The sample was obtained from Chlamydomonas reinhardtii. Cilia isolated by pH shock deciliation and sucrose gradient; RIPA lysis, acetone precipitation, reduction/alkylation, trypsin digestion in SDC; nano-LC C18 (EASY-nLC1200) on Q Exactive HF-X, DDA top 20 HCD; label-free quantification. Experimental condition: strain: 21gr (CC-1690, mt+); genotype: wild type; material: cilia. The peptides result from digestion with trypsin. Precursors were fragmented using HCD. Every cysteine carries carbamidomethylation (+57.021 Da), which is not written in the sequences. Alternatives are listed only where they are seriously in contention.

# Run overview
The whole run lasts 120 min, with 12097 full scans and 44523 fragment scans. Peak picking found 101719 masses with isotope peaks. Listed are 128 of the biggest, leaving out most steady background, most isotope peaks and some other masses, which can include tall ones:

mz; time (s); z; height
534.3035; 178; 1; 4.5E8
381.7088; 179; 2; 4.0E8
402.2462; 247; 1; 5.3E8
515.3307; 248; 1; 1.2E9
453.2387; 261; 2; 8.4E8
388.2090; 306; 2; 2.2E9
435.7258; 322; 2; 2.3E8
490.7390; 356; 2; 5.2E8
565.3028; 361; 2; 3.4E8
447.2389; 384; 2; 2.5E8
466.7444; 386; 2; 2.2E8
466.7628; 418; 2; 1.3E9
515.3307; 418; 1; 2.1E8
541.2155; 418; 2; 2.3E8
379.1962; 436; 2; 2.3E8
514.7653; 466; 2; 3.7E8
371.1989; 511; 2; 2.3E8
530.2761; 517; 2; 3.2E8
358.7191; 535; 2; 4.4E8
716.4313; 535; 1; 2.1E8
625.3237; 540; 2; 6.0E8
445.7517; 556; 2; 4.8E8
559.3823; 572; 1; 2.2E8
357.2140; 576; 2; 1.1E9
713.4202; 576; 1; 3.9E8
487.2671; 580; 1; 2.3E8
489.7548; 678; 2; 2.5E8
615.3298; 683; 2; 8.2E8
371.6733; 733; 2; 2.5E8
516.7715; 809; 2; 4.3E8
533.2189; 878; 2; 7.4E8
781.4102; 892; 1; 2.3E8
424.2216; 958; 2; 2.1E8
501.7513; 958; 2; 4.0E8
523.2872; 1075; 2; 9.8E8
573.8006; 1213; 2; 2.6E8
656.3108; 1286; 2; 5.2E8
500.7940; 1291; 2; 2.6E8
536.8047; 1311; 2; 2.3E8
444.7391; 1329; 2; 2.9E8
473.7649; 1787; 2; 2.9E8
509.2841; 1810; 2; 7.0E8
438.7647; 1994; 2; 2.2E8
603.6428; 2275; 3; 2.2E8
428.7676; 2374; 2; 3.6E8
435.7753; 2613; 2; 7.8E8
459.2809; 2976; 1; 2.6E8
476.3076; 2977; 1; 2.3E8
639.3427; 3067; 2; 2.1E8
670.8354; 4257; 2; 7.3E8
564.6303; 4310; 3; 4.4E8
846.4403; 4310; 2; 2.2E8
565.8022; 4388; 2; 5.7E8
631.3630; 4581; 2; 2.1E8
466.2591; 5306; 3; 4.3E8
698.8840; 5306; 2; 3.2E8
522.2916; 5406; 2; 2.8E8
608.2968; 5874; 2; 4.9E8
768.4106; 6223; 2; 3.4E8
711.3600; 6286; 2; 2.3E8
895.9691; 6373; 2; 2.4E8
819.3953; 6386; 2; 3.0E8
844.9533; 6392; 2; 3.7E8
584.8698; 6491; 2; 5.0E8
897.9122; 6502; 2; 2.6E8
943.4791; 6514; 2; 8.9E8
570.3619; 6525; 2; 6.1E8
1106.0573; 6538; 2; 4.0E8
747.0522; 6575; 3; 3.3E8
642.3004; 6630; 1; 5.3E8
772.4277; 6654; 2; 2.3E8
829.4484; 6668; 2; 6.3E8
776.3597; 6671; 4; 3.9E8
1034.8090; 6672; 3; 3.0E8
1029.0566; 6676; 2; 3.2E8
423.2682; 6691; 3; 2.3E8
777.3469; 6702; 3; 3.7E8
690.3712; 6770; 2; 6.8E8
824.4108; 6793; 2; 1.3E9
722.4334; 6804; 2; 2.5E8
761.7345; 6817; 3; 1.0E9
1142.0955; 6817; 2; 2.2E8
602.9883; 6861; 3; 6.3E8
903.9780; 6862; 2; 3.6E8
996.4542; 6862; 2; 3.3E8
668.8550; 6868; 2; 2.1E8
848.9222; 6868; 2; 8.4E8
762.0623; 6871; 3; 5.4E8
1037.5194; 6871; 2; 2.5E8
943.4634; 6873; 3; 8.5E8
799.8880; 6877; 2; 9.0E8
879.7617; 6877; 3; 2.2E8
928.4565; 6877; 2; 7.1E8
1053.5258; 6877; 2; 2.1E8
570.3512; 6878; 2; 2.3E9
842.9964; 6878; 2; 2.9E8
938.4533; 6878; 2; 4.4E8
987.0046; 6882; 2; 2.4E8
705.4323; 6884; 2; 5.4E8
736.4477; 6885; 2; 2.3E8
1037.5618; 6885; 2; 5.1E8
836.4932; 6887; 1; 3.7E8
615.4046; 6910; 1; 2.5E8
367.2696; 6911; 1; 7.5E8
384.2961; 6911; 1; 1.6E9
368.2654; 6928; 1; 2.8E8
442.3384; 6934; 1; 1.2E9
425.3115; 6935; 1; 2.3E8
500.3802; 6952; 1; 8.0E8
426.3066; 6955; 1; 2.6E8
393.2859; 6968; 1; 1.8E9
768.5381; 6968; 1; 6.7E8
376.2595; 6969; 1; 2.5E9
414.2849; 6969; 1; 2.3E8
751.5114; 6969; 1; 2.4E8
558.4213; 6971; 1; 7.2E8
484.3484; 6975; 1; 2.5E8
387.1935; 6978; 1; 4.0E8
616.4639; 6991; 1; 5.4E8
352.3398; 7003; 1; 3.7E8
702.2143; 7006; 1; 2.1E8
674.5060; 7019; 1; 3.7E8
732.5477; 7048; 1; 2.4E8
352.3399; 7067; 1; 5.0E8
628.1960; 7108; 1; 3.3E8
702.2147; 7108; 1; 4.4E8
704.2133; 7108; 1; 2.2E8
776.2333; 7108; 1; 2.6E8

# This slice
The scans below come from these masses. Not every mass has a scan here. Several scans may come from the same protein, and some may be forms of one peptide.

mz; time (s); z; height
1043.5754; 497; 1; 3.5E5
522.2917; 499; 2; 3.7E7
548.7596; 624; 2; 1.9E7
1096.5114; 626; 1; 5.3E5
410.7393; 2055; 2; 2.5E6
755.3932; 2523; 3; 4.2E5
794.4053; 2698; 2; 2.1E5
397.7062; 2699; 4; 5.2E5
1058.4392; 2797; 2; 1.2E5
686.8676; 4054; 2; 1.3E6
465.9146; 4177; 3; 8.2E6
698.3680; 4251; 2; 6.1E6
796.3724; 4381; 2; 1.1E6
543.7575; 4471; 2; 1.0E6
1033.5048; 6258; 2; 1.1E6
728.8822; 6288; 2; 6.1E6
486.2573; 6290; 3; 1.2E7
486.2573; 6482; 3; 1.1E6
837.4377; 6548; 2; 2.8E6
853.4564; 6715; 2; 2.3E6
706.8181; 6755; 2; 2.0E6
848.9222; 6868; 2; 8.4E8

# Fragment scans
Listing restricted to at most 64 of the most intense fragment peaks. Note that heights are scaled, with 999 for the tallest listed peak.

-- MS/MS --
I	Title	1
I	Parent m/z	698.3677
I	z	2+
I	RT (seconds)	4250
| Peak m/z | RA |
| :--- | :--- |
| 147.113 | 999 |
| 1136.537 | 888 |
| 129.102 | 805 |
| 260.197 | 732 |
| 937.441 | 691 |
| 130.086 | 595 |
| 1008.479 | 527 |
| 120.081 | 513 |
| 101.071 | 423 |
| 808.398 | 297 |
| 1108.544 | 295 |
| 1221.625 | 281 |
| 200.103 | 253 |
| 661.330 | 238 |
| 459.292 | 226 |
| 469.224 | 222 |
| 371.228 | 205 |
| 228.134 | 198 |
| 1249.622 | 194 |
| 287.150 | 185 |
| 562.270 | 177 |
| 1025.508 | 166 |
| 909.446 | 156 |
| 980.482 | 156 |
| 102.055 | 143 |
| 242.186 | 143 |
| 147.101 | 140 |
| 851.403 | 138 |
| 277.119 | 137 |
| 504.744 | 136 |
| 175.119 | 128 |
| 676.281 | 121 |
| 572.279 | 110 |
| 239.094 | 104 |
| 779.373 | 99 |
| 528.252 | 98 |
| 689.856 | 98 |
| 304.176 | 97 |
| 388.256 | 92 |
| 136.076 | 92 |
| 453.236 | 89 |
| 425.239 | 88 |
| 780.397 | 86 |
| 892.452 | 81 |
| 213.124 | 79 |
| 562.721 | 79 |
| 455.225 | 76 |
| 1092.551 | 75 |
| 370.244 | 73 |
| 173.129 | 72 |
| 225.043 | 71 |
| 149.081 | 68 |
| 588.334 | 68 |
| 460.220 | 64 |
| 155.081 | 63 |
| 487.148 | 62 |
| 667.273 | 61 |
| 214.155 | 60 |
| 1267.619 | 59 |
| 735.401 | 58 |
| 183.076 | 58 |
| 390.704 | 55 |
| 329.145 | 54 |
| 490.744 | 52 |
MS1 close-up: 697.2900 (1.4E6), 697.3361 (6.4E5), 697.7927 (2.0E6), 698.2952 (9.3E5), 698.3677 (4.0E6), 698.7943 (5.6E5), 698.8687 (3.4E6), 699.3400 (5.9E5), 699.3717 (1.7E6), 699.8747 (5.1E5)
Ions assigned: 147.113 y1 +K, 260.197 y2 +L, 388.256 y3 +Q, 459.292 y4 +A, 588.334 y5 +E, 735.401 y6 +F, 1092.551 y9 +EEV, 304.176 b2 +FR, 661.330 b5 +EEV, 808.398 b6 +F, 937.441 b7 +E, 469.224 b7++, 1008.479 b8 +A, 504.744 b8++, 1136.537 b9 +Q, 1249.622 b10 +L, 129.102 y1-H2O, 130.086 y1-NH3, 242.186 y2-H2O, 370.244 y3-H2O, 371.228 y3-NH3, 287.150 b2-NH3, 460.220 b7-H2O++, 909.446 a7, 980.482 a8, 1108.544 a9, 1221.625 a10, 689.856 p-NH3++, 200.103 internal AQ, 277.119 internal FE, 329.145 internal EAQ, 101.071 immonium Q, 102.055 immonium E, 120.081 immonium F
Candidate peptides:
1. FREEVFEAQLK	confident, 99%
Source protein: Dynein beta chain, flagellar outer arm (ODA4, Q39565)

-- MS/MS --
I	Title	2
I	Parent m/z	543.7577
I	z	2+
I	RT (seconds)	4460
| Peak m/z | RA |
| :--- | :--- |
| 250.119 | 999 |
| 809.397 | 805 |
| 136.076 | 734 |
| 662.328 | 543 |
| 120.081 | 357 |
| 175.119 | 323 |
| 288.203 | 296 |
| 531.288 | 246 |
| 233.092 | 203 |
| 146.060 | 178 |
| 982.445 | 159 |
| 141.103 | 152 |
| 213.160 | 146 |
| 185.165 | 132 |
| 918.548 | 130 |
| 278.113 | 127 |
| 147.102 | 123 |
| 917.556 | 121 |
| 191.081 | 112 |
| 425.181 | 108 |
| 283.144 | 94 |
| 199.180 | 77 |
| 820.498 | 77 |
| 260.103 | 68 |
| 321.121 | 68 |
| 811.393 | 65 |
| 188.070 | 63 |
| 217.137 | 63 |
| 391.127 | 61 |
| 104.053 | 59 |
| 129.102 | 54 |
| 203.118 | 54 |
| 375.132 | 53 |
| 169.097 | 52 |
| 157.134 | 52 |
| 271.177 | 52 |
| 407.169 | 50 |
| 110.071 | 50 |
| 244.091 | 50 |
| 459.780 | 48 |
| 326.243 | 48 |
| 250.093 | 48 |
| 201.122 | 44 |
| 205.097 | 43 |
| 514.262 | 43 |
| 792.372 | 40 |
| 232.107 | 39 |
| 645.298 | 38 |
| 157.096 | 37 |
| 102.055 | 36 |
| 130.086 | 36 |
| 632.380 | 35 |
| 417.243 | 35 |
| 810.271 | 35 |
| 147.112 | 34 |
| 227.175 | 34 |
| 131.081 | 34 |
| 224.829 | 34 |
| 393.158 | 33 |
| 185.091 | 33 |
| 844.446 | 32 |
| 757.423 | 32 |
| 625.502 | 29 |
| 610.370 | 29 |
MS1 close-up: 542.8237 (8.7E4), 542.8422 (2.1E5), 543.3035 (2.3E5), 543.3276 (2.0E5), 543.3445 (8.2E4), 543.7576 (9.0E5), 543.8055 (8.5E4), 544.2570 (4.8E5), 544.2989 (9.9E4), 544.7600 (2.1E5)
Ions assigned: 175.119 y1 +R, 288.203 y2 +L, 417.243 y3 +E, 531.288 y4 +N, 662.328 y5 +M, 809.397 y6 +F, 278.113 b2 +NY, 425.181 b3 +F, 271.177 y2-NH3, 514.262 y4-NH3, 645.298 y5-NH3, 792.372 y6-NH3, 260.103 b2-H2O, 407.169 b3-H2O, 250.119 a2, 244.091 internal NE, 375.132 internal MNE, 393.158 internal FMN, 102.055 immonium E, 104.053 immonium M, 120.081 immonium F, 136.076 immonium Y
Candidate peptides:
1. NYFMNELR	confident, 99%
Source protein: Intraflagellar transport protein 74 (IFT74, Q6RCE1)

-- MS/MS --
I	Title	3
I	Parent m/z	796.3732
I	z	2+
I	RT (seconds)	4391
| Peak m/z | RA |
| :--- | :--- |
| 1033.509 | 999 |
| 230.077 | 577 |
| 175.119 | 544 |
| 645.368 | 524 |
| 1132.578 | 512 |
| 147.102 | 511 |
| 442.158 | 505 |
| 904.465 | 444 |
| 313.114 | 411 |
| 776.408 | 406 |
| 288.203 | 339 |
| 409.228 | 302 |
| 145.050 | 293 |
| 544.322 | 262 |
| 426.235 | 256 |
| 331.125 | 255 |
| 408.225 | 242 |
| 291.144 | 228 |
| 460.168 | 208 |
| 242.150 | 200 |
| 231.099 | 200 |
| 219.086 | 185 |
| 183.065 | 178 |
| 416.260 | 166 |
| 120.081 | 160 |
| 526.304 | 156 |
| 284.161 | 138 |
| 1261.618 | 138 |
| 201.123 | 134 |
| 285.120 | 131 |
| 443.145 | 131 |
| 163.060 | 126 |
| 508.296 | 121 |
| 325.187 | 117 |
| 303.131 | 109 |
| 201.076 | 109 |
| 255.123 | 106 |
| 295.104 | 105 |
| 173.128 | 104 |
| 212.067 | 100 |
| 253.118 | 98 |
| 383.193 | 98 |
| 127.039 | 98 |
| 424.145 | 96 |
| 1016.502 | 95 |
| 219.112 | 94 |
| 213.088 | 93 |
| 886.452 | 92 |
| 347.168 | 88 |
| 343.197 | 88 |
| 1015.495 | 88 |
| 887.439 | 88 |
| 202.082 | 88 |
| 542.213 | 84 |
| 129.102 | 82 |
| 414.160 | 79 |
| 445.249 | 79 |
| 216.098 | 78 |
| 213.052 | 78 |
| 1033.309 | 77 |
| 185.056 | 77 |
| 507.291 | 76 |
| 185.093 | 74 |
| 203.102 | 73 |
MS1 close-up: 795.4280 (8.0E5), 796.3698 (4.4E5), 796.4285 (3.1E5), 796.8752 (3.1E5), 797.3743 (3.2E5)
Ions assigned: 175.119 y1 +R, 288.203 y2 +I, 416.260 y3 +Q, 544.322 y4 +Q, 645.368 y5 +T, 776.408 y6 +M, 904.465 y7 +Q, 1033.509 y8 +E, 1132.578 y9 +V, 1261.618 y10 +E, 230.077 b2 +DN, 331.125 b3 +T, 460.168 b4 +E, 886.452 y7-H2O, 887.439 y7-NH3, 1015.495 y8-H2O, 212.067 b2-H2O, 213.052 b2-NH3, 313.114 b3-H2O, 442.158 b4-H2O, 443.145 b4-NH3, 542.213 b5-NH3, 202.082 a2, 303.131 a3, 203.102 internal TE-CO, 213.088 internal TE-H2O, 216.098 internal NT, 231.099 internal TE, 242.150 internal QI, 1016.502 y8-H2O M+1
Candidate peptides:
1. DNTEVEQMTQQIR	confident, 99%
Source protein: Intraflagellar transport protein 74 (IFT74, Q6RCE1)

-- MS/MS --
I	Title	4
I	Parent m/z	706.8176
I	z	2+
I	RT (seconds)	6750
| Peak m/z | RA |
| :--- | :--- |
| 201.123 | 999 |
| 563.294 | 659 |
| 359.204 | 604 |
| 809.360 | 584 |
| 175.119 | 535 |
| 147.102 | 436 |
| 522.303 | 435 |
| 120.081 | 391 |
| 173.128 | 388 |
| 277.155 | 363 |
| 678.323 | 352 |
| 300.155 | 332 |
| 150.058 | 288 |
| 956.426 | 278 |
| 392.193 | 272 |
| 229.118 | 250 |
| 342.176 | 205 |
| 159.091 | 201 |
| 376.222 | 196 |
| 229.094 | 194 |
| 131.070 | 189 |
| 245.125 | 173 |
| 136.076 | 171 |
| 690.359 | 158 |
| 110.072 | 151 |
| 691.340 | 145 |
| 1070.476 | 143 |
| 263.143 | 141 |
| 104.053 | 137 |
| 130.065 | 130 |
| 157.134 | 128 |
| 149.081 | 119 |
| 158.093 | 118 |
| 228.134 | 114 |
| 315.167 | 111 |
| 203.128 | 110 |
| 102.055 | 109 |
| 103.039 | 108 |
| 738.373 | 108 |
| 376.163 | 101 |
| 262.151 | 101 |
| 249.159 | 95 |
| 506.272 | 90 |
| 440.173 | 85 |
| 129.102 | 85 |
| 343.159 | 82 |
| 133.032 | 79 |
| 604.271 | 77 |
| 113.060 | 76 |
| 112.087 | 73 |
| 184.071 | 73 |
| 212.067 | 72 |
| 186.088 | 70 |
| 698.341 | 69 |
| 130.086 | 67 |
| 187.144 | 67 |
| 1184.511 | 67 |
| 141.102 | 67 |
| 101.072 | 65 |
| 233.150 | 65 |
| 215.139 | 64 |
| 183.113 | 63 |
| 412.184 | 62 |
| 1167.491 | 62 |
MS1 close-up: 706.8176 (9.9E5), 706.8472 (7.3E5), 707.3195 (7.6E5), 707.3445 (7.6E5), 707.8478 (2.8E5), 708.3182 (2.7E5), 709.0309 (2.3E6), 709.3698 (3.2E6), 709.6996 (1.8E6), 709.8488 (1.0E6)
Ions assigned: 175.119 y1 +R, 262.151 y2 +S, 359.204 y3 +P, 506.272 y4 +F, 563.294 y5 +G, 678.323 y6 +D, 809.360 y7 +M, 956.426 y8 +F, 1070.476 y9 +N, 1184.511 y10 +N, 229.118 b2 +DL, 343.159 b3 +N, 604.271 b5 +NF, 158.093 y1-NH3, 245.125 y2-NH3, 342.176 y3-NH3, 1167.491 y10-NH3, 440.173 b4-NH3, 201.123 a2, 315.167 a3, 228.134 internal LN, 229.094 internal NN, 376.163 internal NNF, 104.053 immonium M, 112.087 immonium R-NH3, 120.081 immonium F
Candidate peptides:
1. DLNNFMDGFPSR	confident, 99%
Source protein: Intraflagellar transport protein 74 (IFT74, Q6RCE1)

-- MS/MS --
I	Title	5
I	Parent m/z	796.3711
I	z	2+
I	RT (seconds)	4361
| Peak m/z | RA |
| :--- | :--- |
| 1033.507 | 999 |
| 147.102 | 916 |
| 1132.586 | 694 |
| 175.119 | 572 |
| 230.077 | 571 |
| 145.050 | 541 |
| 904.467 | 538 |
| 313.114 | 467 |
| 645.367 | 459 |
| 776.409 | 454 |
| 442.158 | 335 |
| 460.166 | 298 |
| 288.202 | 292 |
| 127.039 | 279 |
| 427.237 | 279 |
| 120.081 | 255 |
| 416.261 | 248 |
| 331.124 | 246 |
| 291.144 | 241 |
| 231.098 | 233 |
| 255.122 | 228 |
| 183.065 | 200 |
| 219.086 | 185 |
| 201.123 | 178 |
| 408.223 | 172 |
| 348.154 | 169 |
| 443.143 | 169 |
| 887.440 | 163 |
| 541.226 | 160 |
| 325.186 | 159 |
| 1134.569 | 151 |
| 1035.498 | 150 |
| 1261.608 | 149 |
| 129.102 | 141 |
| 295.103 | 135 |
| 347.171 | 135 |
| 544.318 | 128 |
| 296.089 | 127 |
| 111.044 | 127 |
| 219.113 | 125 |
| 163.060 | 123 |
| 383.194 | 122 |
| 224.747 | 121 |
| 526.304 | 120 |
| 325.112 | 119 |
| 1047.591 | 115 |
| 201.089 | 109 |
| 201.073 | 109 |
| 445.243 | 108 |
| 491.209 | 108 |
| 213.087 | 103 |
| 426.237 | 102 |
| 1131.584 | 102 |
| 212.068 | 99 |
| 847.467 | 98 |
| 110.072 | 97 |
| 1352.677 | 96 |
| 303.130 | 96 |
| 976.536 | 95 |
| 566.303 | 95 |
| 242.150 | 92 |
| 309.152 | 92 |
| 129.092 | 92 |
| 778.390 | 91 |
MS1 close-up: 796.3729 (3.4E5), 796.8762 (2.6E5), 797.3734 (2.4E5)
The same precursor as scan 3. Recurring here: that scan's y3, y4, y5, y6, y7, y8, y9 and y10.
Ions assigned: 175.119 y1 +R, 288.202 y2 +I, 416.261 y3 +Q, 544.318 y4 +Q, 645.367 y5 +T, 776.409 y6 +M, 904.467 y7 +Q, 1033.507 y8 +E, 1132.586 y9 +V, 1261.608 y10 +E, 230.077 b2 +DN, 331.124 b3 +T, 460.166 b4 +E, 887.440 y7-NH3, 212.068 b2-H2O, 313.114 b3-H2O, 442.158 b4-H2O, 443.143 b4-NH3, 541.226 b5-H2O, 303.130 a3, 213.087 internal TE-H2O, 231.098 internal TE, 242.150 internal QI
Candidate peptides:
1. DNTEVEQMTQQIR	confident, 99%
Source protein: Intraflagellar transport protein 74 (IFT74, Q6RCE1)

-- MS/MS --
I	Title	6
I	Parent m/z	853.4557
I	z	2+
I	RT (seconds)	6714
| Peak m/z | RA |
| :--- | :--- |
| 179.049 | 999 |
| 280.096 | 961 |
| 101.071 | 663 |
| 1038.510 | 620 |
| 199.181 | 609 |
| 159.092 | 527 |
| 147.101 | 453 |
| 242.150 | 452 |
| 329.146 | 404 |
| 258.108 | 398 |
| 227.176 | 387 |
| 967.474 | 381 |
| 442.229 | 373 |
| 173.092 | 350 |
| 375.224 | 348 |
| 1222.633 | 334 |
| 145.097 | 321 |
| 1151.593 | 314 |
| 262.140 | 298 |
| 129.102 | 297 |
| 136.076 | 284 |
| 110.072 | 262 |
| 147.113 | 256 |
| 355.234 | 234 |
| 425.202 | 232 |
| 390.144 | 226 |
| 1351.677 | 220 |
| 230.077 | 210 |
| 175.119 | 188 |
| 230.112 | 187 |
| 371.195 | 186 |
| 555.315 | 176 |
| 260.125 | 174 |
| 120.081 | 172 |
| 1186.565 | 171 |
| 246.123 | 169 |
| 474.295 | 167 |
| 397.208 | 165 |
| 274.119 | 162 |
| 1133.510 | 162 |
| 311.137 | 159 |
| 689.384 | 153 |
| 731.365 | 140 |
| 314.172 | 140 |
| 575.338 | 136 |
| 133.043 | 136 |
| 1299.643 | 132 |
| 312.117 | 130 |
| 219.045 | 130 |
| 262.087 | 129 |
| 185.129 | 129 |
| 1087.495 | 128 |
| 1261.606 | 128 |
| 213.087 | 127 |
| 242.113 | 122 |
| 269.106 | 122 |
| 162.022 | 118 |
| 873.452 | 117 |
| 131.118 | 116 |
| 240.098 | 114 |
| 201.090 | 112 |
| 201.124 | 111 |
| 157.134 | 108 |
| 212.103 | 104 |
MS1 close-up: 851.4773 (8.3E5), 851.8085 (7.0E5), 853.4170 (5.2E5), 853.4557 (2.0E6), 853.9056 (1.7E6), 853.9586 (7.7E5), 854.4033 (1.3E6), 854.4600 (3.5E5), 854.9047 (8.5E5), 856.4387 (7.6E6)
Ions assigned: 147.113 y1 +K, 262.140 y2 +D, 375.224 y3 +L, 474.295 y4 +V, 575.338 y5 +T, 689.384 y6 +N, 967.474 y8 +DY, 1038.510 y9 +A, 1151.593 y10 +L, 1222.633 y11 +A, 1351.677 y12 +E, 227.176 b2 +IL, 355.234 b3 +Q, 555.315 b5 +EA, 129.102 y1-H2O, 731.365 y13-H2O++, 199.181 a2, 311.137 internal QEA-H2O, 314.172 internal EAL, 329.146 internal QEA, 371.195 internal LQE, 442.229 internal LQEA, 101.071 immonium Q, 136.076 immonium Y
Candidate peptides:
1. ILQEALADYNTVLDK	confident, 99%
Source protein: Intraflagellar transport protein 74 (IFT74, Q6RCE1)

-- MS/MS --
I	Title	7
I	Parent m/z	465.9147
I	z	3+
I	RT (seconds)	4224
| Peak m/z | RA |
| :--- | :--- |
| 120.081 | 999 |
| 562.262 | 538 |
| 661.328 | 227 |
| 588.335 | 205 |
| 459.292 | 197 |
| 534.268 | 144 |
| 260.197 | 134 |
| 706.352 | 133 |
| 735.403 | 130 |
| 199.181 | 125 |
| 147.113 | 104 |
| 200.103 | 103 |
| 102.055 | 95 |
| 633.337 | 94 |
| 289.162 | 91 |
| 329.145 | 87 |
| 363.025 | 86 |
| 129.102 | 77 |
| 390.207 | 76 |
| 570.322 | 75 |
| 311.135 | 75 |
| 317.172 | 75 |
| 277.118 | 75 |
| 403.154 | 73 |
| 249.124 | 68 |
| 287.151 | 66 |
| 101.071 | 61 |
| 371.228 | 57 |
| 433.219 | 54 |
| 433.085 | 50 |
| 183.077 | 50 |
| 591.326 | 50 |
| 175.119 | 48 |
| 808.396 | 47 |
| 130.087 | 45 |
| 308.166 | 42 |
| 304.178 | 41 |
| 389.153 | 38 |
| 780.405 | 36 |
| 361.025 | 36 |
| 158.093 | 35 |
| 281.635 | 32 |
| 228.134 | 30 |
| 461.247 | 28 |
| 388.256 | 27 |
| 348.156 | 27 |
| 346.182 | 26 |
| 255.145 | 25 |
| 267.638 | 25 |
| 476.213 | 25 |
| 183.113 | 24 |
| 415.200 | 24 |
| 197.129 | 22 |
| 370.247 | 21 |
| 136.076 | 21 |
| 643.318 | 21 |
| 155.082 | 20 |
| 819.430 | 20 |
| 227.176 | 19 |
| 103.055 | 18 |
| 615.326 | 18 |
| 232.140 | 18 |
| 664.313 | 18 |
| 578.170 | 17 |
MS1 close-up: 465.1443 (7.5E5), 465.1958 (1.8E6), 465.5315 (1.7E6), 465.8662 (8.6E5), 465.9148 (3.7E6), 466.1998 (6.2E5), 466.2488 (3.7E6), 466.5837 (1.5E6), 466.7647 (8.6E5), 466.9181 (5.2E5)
The same neutral mass as scan 1, at another charge and at about the same time. Shared peaks include that scan's b5, b6, y1, y2, y3, y4, y5 and y6.
Ions assigned: 147.113 y1 +K, 260.197 y2 +L, 388.256 y3 +Q, 459.292 y4 +A, 588.335 y5 +E, 735.403 y6 +F, 304.178 b2 +FR, 433.219 b3 +E, 562.262 b4 +E, 281.635 b4++, 661.328 b5 +V, 808.396 b6 +F, 129.102 y1-H2O, 130.087 y1-NH3, 370.247 y3-H2O, 371.228 y3-NH3, 570.322 y5-H2O, 287.151 b2-NH3, 643.318 b5-H2O, 534.268 a4, 633.337 a5, 780.405 a6, 200.103 internal AQ, 249.124 internal FE-CO, 277.118 internal FE, 311.135 internal EAQ-H2O, 329.145 internal EAQ, 348.156 internal FEA, 476.213 internal FEAQ, 101.071 immonium Q, 102.055 immonium E, 120.081 immonium F
Candidate peptides:
1. FREEVFEAQLK	confident, 99%
Source protein: Dynein beta chain, flagellar outer arm (ODA4, Q39565)

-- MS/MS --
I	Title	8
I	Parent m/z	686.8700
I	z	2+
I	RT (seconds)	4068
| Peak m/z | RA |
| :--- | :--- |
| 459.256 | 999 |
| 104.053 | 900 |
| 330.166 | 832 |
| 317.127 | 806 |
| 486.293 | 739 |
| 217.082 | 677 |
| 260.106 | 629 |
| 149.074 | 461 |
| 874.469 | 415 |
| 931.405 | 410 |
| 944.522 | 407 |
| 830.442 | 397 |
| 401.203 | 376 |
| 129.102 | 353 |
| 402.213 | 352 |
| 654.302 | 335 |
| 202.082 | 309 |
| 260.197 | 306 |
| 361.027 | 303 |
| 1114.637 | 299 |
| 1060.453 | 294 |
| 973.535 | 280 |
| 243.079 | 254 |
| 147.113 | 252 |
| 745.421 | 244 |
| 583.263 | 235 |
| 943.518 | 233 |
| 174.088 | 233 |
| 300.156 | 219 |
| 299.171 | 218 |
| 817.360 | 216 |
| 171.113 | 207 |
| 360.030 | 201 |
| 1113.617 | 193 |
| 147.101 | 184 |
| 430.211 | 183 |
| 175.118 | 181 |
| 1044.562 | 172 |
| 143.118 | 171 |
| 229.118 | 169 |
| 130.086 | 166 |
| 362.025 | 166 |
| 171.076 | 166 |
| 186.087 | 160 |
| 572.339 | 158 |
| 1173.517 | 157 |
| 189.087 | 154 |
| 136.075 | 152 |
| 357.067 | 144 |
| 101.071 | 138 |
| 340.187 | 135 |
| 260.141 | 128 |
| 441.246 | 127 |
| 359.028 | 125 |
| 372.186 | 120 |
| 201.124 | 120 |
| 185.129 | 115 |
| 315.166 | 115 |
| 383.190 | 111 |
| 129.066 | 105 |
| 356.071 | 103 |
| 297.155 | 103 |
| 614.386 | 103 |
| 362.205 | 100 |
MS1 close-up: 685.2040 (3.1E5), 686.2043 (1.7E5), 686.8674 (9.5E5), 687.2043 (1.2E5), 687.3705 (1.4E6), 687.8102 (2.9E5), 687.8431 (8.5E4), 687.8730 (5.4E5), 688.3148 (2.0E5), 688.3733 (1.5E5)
Ions assigned: 147.113 y1 +K, 362.205 y3 +SQ, 459.256 y4 +P, 572.339 y5 +L, 830.442 y8 +GSN, 943.518 y9 +I, 1113.617 y11 +GI, 260.106 b2 +MQ, 317.127 b3 +G, 430.211 b4 +I, 129.102 y1-H2O, 130.086 y1-NH3, 441.246 y4-H2O, 243.079 b2-NH3, 402.213 a4, 297.155 internal SNL-H2O, 299.171 internal QGI, 315.166 internal SNL, 372.186 internal IGSN, 101.071 immonium Q, 104.053 immonium M
Candidate peptides:
1. MQGIIGSNLPSQK	confident, 99%
Source protein: Intraflagellar transport protein 74 (IFT74, Q6RCE1)
Likely also present: TDLAVEMKPEIK, charge 2, m/z 687.37; its peaks: 217.082 b2, 260.197 y2, 330.166 b3, 401.203 b4, 486.293 y4, 614.386 y5, 874.469 y7, 973.535 y8

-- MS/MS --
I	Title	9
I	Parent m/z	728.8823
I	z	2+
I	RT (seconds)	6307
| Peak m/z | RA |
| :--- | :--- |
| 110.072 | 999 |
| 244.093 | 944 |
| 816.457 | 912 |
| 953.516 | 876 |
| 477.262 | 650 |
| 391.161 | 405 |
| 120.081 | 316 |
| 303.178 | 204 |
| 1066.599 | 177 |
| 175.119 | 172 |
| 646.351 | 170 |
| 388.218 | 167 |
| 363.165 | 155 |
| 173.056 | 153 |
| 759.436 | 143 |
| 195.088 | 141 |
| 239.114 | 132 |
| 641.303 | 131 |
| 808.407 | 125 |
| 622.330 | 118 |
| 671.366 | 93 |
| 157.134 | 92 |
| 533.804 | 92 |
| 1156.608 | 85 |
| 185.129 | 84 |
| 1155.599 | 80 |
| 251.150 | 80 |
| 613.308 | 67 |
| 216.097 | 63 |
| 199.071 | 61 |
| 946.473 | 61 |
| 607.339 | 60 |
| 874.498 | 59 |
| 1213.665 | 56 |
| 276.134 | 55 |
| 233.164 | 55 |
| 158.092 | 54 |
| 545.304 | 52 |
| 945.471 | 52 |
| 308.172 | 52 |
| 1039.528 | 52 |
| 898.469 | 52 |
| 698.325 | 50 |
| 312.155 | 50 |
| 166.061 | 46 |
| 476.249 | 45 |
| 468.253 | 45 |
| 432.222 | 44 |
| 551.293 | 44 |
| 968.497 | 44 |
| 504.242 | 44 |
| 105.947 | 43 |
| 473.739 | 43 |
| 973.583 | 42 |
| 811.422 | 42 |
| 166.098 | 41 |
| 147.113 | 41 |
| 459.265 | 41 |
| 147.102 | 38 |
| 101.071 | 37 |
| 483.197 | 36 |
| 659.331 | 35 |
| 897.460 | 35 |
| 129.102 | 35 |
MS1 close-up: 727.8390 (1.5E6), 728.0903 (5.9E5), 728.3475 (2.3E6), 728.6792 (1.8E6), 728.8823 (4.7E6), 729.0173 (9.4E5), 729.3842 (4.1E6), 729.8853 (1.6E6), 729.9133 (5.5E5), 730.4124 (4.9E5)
Ions assigned: 175.119 y1 +R, 303.178 y3 +GA, 432.222 y4 +E, 545.304 y5 +L, 646.351 y6 +T, 759.436 y7 +L, 816.457 y8 +G, 953.516 y9 +H, 477.262 y9++, 1066.599 y10 +I, 533.804 y10++, 1213.665 y11 +F, 607.339 y11++, 671.366 y13++ +GA, 173.056 b2 +DG, 244.093 b3 +A, 391.161 b4 +F, 504.242 b5 +I, 641.303 b6 +H, 698.325 b7 +G, 158.092 y1-NH3, 468.253 y9-H2O++, 216.097 a3, 363.165 a4, 476.249 a5, 613.308 a6, 195.088 internal HG, 251.150 internal IH, 276.134 internal GAF, 308.172 internal IHG, 110.072 immonium H, 120.081 immonium F
Candidate peptides:
1. DGAFIHGLTLEGAR	confident, 99%
Source protein: Dynein beta chain, flagellar outer arm (ODA4, Q39565)
Likely also present: HTATDQSGETPLHWAATFGR, charge 3, m/z 728.35; its peaks: 239.114 b2, 551.293 y5, 622.330 y6, 808.407 y7, 945.471 y8, 1155.599 y10

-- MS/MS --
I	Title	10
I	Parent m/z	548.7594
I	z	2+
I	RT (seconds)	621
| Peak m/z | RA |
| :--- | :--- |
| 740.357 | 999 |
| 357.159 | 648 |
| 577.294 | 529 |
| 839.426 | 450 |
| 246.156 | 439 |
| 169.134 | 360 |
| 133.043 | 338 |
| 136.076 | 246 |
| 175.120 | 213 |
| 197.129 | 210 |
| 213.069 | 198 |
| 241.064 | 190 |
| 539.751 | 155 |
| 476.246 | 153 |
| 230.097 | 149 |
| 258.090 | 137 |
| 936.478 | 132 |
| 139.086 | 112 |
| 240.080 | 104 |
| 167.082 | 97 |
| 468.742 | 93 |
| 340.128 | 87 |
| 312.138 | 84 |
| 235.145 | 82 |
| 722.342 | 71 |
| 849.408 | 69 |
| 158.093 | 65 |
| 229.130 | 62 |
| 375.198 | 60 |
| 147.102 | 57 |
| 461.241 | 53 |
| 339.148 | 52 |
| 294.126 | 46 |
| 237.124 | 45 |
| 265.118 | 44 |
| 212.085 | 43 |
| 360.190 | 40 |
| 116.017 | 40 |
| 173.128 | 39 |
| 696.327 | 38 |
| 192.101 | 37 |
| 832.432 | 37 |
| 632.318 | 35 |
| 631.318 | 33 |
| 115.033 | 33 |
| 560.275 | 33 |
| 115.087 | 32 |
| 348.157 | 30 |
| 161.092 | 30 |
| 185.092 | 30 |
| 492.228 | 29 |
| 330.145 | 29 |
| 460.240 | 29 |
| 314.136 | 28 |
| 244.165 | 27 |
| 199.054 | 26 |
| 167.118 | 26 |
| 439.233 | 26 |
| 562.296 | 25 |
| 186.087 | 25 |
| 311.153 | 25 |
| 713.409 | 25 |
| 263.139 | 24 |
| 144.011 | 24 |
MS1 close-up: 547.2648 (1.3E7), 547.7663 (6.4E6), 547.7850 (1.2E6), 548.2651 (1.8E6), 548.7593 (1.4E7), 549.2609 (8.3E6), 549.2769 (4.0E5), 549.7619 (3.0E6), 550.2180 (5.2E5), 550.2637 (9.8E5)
Ions assigned: 175.120 y1 +R, 246.156 y2 +A, 375.198 y3 +E, 476.246 y4 +T, 577.294 y5 +T, 740.357 y6 +Y, 839.426 y7 +V, 936.478 y8 +P, 468.742 y8++, 258.090 b2 +CP, 357.159 b3 +V, 158.093 y1-NH3, 229.130 y2-NH3, 722.342 y6-H2O, 240.080 b2-H2O, 339.148 b3-H2O, 133.043 a1, 230.097 a2, 539.751 p-H2O++, 169.134 internal PV-CO, 197.129 internal PV, 235.145 internal VY-CO, 237.124 internal YT-CO, 263.139 internal VY, 265.118 internal YT, 360.190 internal PVY, 461.241 internal PVYT, 136.076 immonium Y
Candidate peptides:
1. CPVYTTEAR	confident, 99%
Source protein: Dynein beta chain, flagellar outer arm (ODA4, Q39565)

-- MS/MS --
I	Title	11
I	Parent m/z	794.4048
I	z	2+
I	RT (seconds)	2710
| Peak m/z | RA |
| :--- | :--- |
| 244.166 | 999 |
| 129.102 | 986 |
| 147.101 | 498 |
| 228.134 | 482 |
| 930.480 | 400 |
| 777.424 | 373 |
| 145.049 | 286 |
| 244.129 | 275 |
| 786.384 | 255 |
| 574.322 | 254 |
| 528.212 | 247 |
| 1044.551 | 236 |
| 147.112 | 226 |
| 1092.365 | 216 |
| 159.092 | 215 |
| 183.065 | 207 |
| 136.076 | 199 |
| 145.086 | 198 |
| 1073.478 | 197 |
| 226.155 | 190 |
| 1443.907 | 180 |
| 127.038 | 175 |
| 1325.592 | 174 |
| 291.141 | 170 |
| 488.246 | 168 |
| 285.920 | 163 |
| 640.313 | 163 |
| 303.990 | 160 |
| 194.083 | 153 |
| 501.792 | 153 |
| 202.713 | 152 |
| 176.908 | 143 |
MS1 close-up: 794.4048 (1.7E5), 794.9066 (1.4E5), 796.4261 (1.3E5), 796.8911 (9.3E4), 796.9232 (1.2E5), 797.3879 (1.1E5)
Ions assigned: 147.112 y1 +K, 244.166 y2 +P, 574.322 y5 +DSK, 930.480 y9, 786.384 b7, 129.102 y1-H2O, 226.155 y2-H2O, 528.212 b4-NH3, 640.313 b5-H2O, 159.092 immonium W
Candidate peptides:
1. WDDKIGALDDSKPK	probable, 90%
Source protein: Dynein beta chain, flagellar outer arm (ODA4, Q39565)

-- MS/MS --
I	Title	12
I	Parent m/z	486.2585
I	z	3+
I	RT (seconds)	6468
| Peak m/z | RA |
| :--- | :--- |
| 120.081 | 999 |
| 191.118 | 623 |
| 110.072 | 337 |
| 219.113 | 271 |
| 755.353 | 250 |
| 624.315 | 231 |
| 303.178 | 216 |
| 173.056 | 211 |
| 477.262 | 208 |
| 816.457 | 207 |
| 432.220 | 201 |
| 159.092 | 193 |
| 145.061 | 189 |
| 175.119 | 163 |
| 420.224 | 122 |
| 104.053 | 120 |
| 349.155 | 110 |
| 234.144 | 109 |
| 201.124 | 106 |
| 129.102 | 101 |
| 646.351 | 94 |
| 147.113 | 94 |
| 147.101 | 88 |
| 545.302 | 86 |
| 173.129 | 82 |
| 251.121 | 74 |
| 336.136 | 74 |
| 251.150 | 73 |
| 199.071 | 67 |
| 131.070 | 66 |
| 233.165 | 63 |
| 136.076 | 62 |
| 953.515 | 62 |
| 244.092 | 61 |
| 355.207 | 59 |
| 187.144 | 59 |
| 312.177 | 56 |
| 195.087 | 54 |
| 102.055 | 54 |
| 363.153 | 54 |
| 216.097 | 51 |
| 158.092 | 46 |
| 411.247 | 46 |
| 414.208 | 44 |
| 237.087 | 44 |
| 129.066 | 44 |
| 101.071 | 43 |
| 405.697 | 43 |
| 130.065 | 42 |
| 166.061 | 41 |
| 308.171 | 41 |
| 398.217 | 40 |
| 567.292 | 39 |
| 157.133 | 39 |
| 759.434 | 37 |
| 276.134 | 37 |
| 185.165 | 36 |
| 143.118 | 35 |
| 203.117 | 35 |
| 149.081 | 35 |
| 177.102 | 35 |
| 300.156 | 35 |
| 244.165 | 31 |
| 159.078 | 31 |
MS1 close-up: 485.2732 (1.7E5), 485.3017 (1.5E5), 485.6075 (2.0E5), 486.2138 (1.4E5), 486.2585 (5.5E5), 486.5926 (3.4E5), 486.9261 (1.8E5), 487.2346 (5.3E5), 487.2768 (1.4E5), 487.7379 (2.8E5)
Same neutral mass as scan 9, at another charge, but 3 min later. The peaks in common include scan 9's y3, y4, y5, y6, y7, y8, y9 and y9++.
Ions assigned: 175.119 y1 +R, 303.178 y3 +GA, 432.220 y4 +E, 545.302 y5 +L, 646.351 y6 +T, 759.434 y7 +L, 816.457 y8 +G, 953.515 y9 +H, 477.262 y9++, 173.056 b2 +DG, 244.092 b3 +A, 158.092 y1-NH3, 414.208 y4-H2O, 145.061 a2, 216.097 a3, 101.071 internal GA-CO, 129.066 internal GA, 195.087 internal HG, 251.150 internal IH, 276.134 internal GAF, 300.156 internal LEG, 308.171 internal IHG, 398.217 internal FIH, 102.055 immonium E, 110.072 immonium H, 120.081 immonium F
Candidate peptides:
1. DGAFIHGLTLEGAR	confident, 99%
Source protein: Dynein beta chain, flagellar outer arm (ODA4, Q39565)
Likely also present: AFMGFWSK, charge 2, m/z 487.23; its peaks: 147.113 y1, 219.113 b2, 234.144 y2, 420.224 y3, 567.292 y4, 624.315 y5, 755.353 y6

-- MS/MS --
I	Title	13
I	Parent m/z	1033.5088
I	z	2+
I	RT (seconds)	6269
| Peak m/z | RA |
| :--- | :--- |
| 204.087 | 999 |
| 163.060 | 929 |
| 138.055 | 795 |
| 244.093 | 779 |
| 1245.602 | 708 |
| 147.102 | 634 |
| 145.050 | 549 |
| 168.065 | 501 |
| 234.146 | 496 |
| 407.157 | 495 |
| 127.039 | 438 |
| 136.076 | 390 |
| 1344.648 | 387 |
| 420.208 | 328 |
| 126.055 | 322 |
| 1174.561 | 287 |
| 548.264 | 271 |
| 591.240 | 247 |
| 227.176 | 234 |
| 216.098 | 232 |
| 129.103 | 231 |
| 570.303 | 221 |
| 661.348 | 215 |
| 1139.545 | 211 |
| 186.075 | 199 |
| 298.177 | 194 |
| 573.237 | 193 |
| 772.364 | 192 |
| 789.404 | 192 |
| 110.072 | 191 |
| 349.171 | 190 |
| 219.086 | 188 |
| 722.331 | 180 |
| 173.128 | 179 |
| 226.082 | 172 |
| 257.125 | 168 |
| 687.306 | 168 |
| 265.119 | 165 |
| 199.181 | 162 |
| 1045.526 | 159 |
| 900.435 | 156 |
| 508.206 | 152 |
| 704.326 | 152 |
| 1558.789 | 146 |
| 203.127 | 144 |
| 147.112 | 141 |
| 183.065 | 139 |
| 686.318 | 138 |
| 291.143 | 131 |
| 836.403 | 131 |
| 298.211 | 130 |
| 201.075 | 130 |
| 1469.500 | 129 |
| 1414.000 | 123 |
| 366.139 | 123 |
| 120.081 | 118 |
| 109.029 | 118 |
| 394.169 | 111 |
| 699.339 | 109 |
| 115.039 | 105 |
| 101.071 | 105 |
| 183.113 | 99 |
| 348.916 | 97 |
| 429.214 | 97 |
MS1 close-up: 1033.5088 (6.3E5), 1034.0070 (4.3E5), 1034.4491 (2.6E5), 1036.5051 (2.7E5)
Ions assigned: 147.112 y1 +K, 234.146 y2 +S, 349.171 y3 +D, 420.208 y4 +A, 548.264 y5 +Q, 661.348 y6 +L, 789.404 y7 +Q, 1045.526 y9 +QQ, 1174.561 y10 +E, 1245.602 y11 +A, 1558.789 y14 +TLV, 244.093 b2 +NE, 407.157 b3 +Y, 508.206 b4 +T, 722.331 b6 +TL, 129.103 y1-H2O, 900.435 y8-NH3, 226.082 b2-H2O, 591.240 b5-H2O, 704.326 b6-H2O, 216.098 a2, 101.071 immonium Q, 136.076 immonium Y
Candidate peptides:
1. NEYTTLVAEQQQLQADSK	confident, 99%
Source protein: Intraflagellar transport protein 74 (IFT74, Q6RCE1)

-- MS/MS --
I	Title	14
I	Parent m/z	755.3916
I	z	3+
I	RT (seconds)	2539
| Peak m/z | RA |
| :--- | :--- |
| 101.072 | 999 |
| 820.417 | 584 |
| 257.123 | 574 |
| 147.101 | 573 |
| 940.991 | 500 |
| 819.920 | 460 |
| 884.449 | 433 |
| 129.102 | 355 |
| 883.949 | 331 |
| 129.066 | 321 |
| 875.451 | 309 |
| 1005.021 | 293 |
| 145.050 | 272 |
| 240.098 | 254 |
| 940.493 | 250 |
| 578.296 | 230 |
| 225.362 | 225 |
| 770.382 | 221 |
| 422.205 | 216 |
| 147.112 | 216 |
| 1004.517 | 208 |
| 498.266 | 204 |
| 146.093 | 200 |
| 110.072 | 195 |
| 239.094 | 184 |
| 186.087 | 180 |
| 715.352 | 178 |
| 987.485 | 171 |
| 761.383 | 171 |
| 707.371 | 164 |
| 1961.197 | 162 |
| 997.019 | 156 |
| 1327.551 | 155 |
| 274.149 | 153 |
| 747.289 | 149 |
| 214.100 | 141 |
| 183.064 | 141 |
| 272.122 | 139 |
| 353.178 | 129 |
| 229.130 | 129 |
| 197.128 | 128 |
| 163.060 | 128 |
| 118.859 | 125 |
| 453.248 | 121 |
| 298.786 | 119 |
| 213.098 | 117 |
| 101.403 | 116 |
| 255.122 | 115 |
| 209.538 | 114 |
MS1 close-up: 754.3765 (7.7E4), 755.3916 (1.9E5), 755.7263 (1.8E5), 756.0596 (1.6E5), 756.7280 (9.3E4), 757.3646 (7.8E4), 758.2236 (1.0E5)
Ions assigned: 147.112 y1 +K, 422.205 y4 +SGM, 578.296 y6 +GV, 715.352 y7 +H, 770.382 y14++, 819.920 y15++ +V, 883.949 y16++ +Q, 940.493 y17++ +L, 1004.517 y18++ +Q, 129.066 b2 +AG, 257.123 b3 +Q, 498.266 b5 +QL, 129.102 y1-H2O, 761.383 y14-H2O++, 240.098 b3-NH3, 101.072 a2, 229.130 a3, 186.087 internal GQ, 110.072 immonium H, 820.417 y15++ M+1, 884.449 y16++ M+1, 940.991 y17++ M+1, 1005.021 y18++ M+1
Candidate peptides:
1. AGQQLQVENRPITNHGVSGMK	confident, 99%
Source protein: Intraflagellar transport protein 74 (IFT74, Q6RCE1)

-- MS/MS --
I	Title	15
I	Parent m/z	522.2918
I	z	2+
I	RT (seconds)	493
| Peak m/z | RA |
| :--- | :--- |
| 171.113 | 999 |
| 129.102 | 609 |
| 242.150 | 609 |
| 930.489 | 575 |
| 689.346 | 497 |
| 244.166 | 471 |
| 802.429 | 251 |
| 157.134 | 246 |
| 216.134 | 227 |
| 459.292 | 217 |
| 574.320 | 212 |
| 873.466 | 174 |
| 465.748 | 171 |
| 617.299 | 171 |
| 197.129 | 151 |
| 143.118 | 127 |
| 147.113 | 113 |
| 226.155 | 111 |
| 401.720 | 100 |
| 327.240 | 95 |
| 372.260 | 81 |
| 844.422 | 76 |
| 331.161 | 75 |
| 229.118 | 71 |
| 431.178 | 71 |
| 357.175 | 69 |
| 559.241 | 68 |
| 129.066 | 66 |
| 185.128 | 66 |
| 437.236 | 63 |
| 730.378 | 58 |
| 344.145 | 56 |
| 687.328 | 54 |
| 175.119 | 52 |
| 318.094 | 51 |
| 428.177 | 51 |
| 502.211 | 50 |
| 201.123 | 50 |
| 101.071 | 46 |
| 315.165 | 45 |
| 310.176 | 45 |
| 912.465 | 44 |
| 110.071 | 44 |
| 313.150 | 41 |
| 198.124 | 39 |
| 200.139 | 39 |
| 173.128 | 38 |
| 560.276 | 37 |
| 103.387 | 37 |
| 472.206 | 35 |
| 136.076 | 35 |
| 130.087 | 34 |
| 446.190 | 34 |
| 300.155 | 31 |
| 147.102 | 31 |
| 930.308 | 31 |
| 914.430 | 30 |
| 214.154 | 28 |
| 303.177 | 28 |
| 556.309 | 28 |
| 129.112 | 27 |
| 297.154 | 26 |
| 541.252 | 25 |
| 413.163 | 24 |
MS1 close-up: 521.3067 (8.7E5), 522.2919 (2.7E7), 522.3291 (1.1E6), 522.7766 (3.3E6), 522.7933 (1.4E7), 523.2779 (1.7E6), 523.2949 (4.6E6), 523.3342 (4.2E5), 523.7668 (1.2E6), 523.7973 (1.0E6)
Compared with scan 11, this peptide measures about 544.23 Da lighter. The peaks in common include scan 11's y1, y2, y5 and y9. Moved by the same mass: that scan's b7 to 242.150 (b3 here).
Ions assigned: 147.113 y1 +K, 244.166 y2 +P, 372.260 y3 +K, 459.292 y4 +S, 574.320 y5 +D, 689.346 y6 +D, 802.429 y7 +L, 401.720 y7++, 873.466 y8 +A, 437.236 y8++, 930.489 y9 +G, 465.748 y9++, 171.113 b2 +IG, 242.150 b3 +A, 129.102 y1-H2O, 130.087 y1-NH3, 226.155 y2-H2O, 556.309 y5-H2O, 143.118 a2, 214.154 a3, 101.071 internal GA-CO, 129.066 internal GA, 157.134 internal AL-CO, 185.128 internal AL, 198.124 internal SK-H2O, 201.123 internal LD-CO, 216.134 internal SK, 229.118 internal LD, 300.155 internal ALD, 313.150 internal DSK-H2O, 318.094 internal DDS, 331.161 internal DSK, 344.145 internal LDD, 357.175 internal GALD, 431.178 internal LDDS, 446.190 internal DDSK
Candidate peptides:
1. IGALDDSKPK	confident, 99%
Source protein: Dynein beta chain, flagellar outer arm (ODA4, Q39565)

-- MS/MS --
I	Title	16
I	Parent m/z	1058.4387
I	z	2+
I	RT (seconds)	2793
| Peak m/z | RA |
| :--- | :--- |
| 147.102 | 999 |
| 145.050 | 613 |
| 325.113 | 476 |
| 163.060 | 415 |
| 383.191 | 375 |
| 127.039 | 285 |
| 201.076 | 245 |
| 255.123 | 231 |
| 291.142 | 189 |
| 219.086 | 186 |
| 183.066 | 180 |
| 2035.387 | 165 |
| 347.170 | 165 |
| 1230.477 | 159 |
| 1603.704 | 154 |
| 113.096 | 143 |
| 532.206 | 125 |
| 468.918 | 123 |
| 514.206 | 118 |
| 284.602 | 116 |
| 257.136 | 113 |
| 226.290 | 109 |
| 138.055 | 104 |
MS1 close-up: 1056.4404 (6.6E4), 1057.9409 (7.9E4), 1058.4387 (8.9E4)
Ions assigned: none made
Candidate peptides: no reliable match

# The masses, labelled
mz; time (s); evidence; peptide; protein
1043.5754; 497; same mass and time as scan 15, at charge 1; IGALDDSKPK; ODA4
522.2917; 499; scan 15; IGALDDSKPK; ODA4
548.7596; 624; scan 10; CPVYTTEAR; ODA4
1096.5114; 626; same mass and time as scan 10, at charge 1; CPVYTTEAR; ODA4
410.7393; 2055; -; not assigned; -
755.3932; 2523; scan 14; AGQQLQVENRPITNHGVSGMK; IFT74
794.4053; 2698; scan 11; WDDKIGALDDSKPK; ODA4
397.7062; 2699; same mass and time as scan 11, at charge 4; WDDKIGALDDSKPK; ODA4
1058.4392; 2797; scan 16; not assigned; -
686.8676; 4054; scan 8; MQGIIGSNLPSQK; IFT74
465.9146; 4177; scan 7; FREEVFEAQLK; ODA4
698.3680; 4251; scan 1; FREEVFEAQLK; ODA4
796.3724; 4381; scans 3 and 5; DNTEVEQMTQQIR; IFT74
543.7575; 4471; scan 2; NYFMNELR; IFT74
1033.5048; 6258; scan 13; NEYTTLVAEQQQLQADSK; IFT74
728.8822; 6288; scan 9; DGAFIHGLTLEGAR; ODA4
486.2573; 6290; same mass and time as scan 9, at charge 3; DGAFIHGLTLEGAR; ODA4
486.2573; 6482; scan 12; DGAFIHGLTLEGAR; ODA4
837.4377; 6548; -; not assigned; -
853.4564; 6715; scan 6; ILQEALADYNTVLDK; IFT74
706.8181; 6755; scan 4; DLNNFMDGFPSR; IFT74
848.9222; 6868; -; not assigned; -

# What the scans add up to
- Scans 1, 7, 9, 10, 11, 12 and 15: 5 peptides of Dynein beta chain, flagellar outer arm (ODA4, Q39565). These scans cover residues 4475-4502 and 4529-4548 of its 4568 residues.
- Scans 2, 3, 4, 5, 6, 8, 13 and 14: 7 peptides of Intraflagellar transport protein 74 (IFT74, Q6RCE1). These scans cover residues 103-123, 137-144, 187-201, 270-287, 358-370, 414-425 and 450-462 of its 641 residues.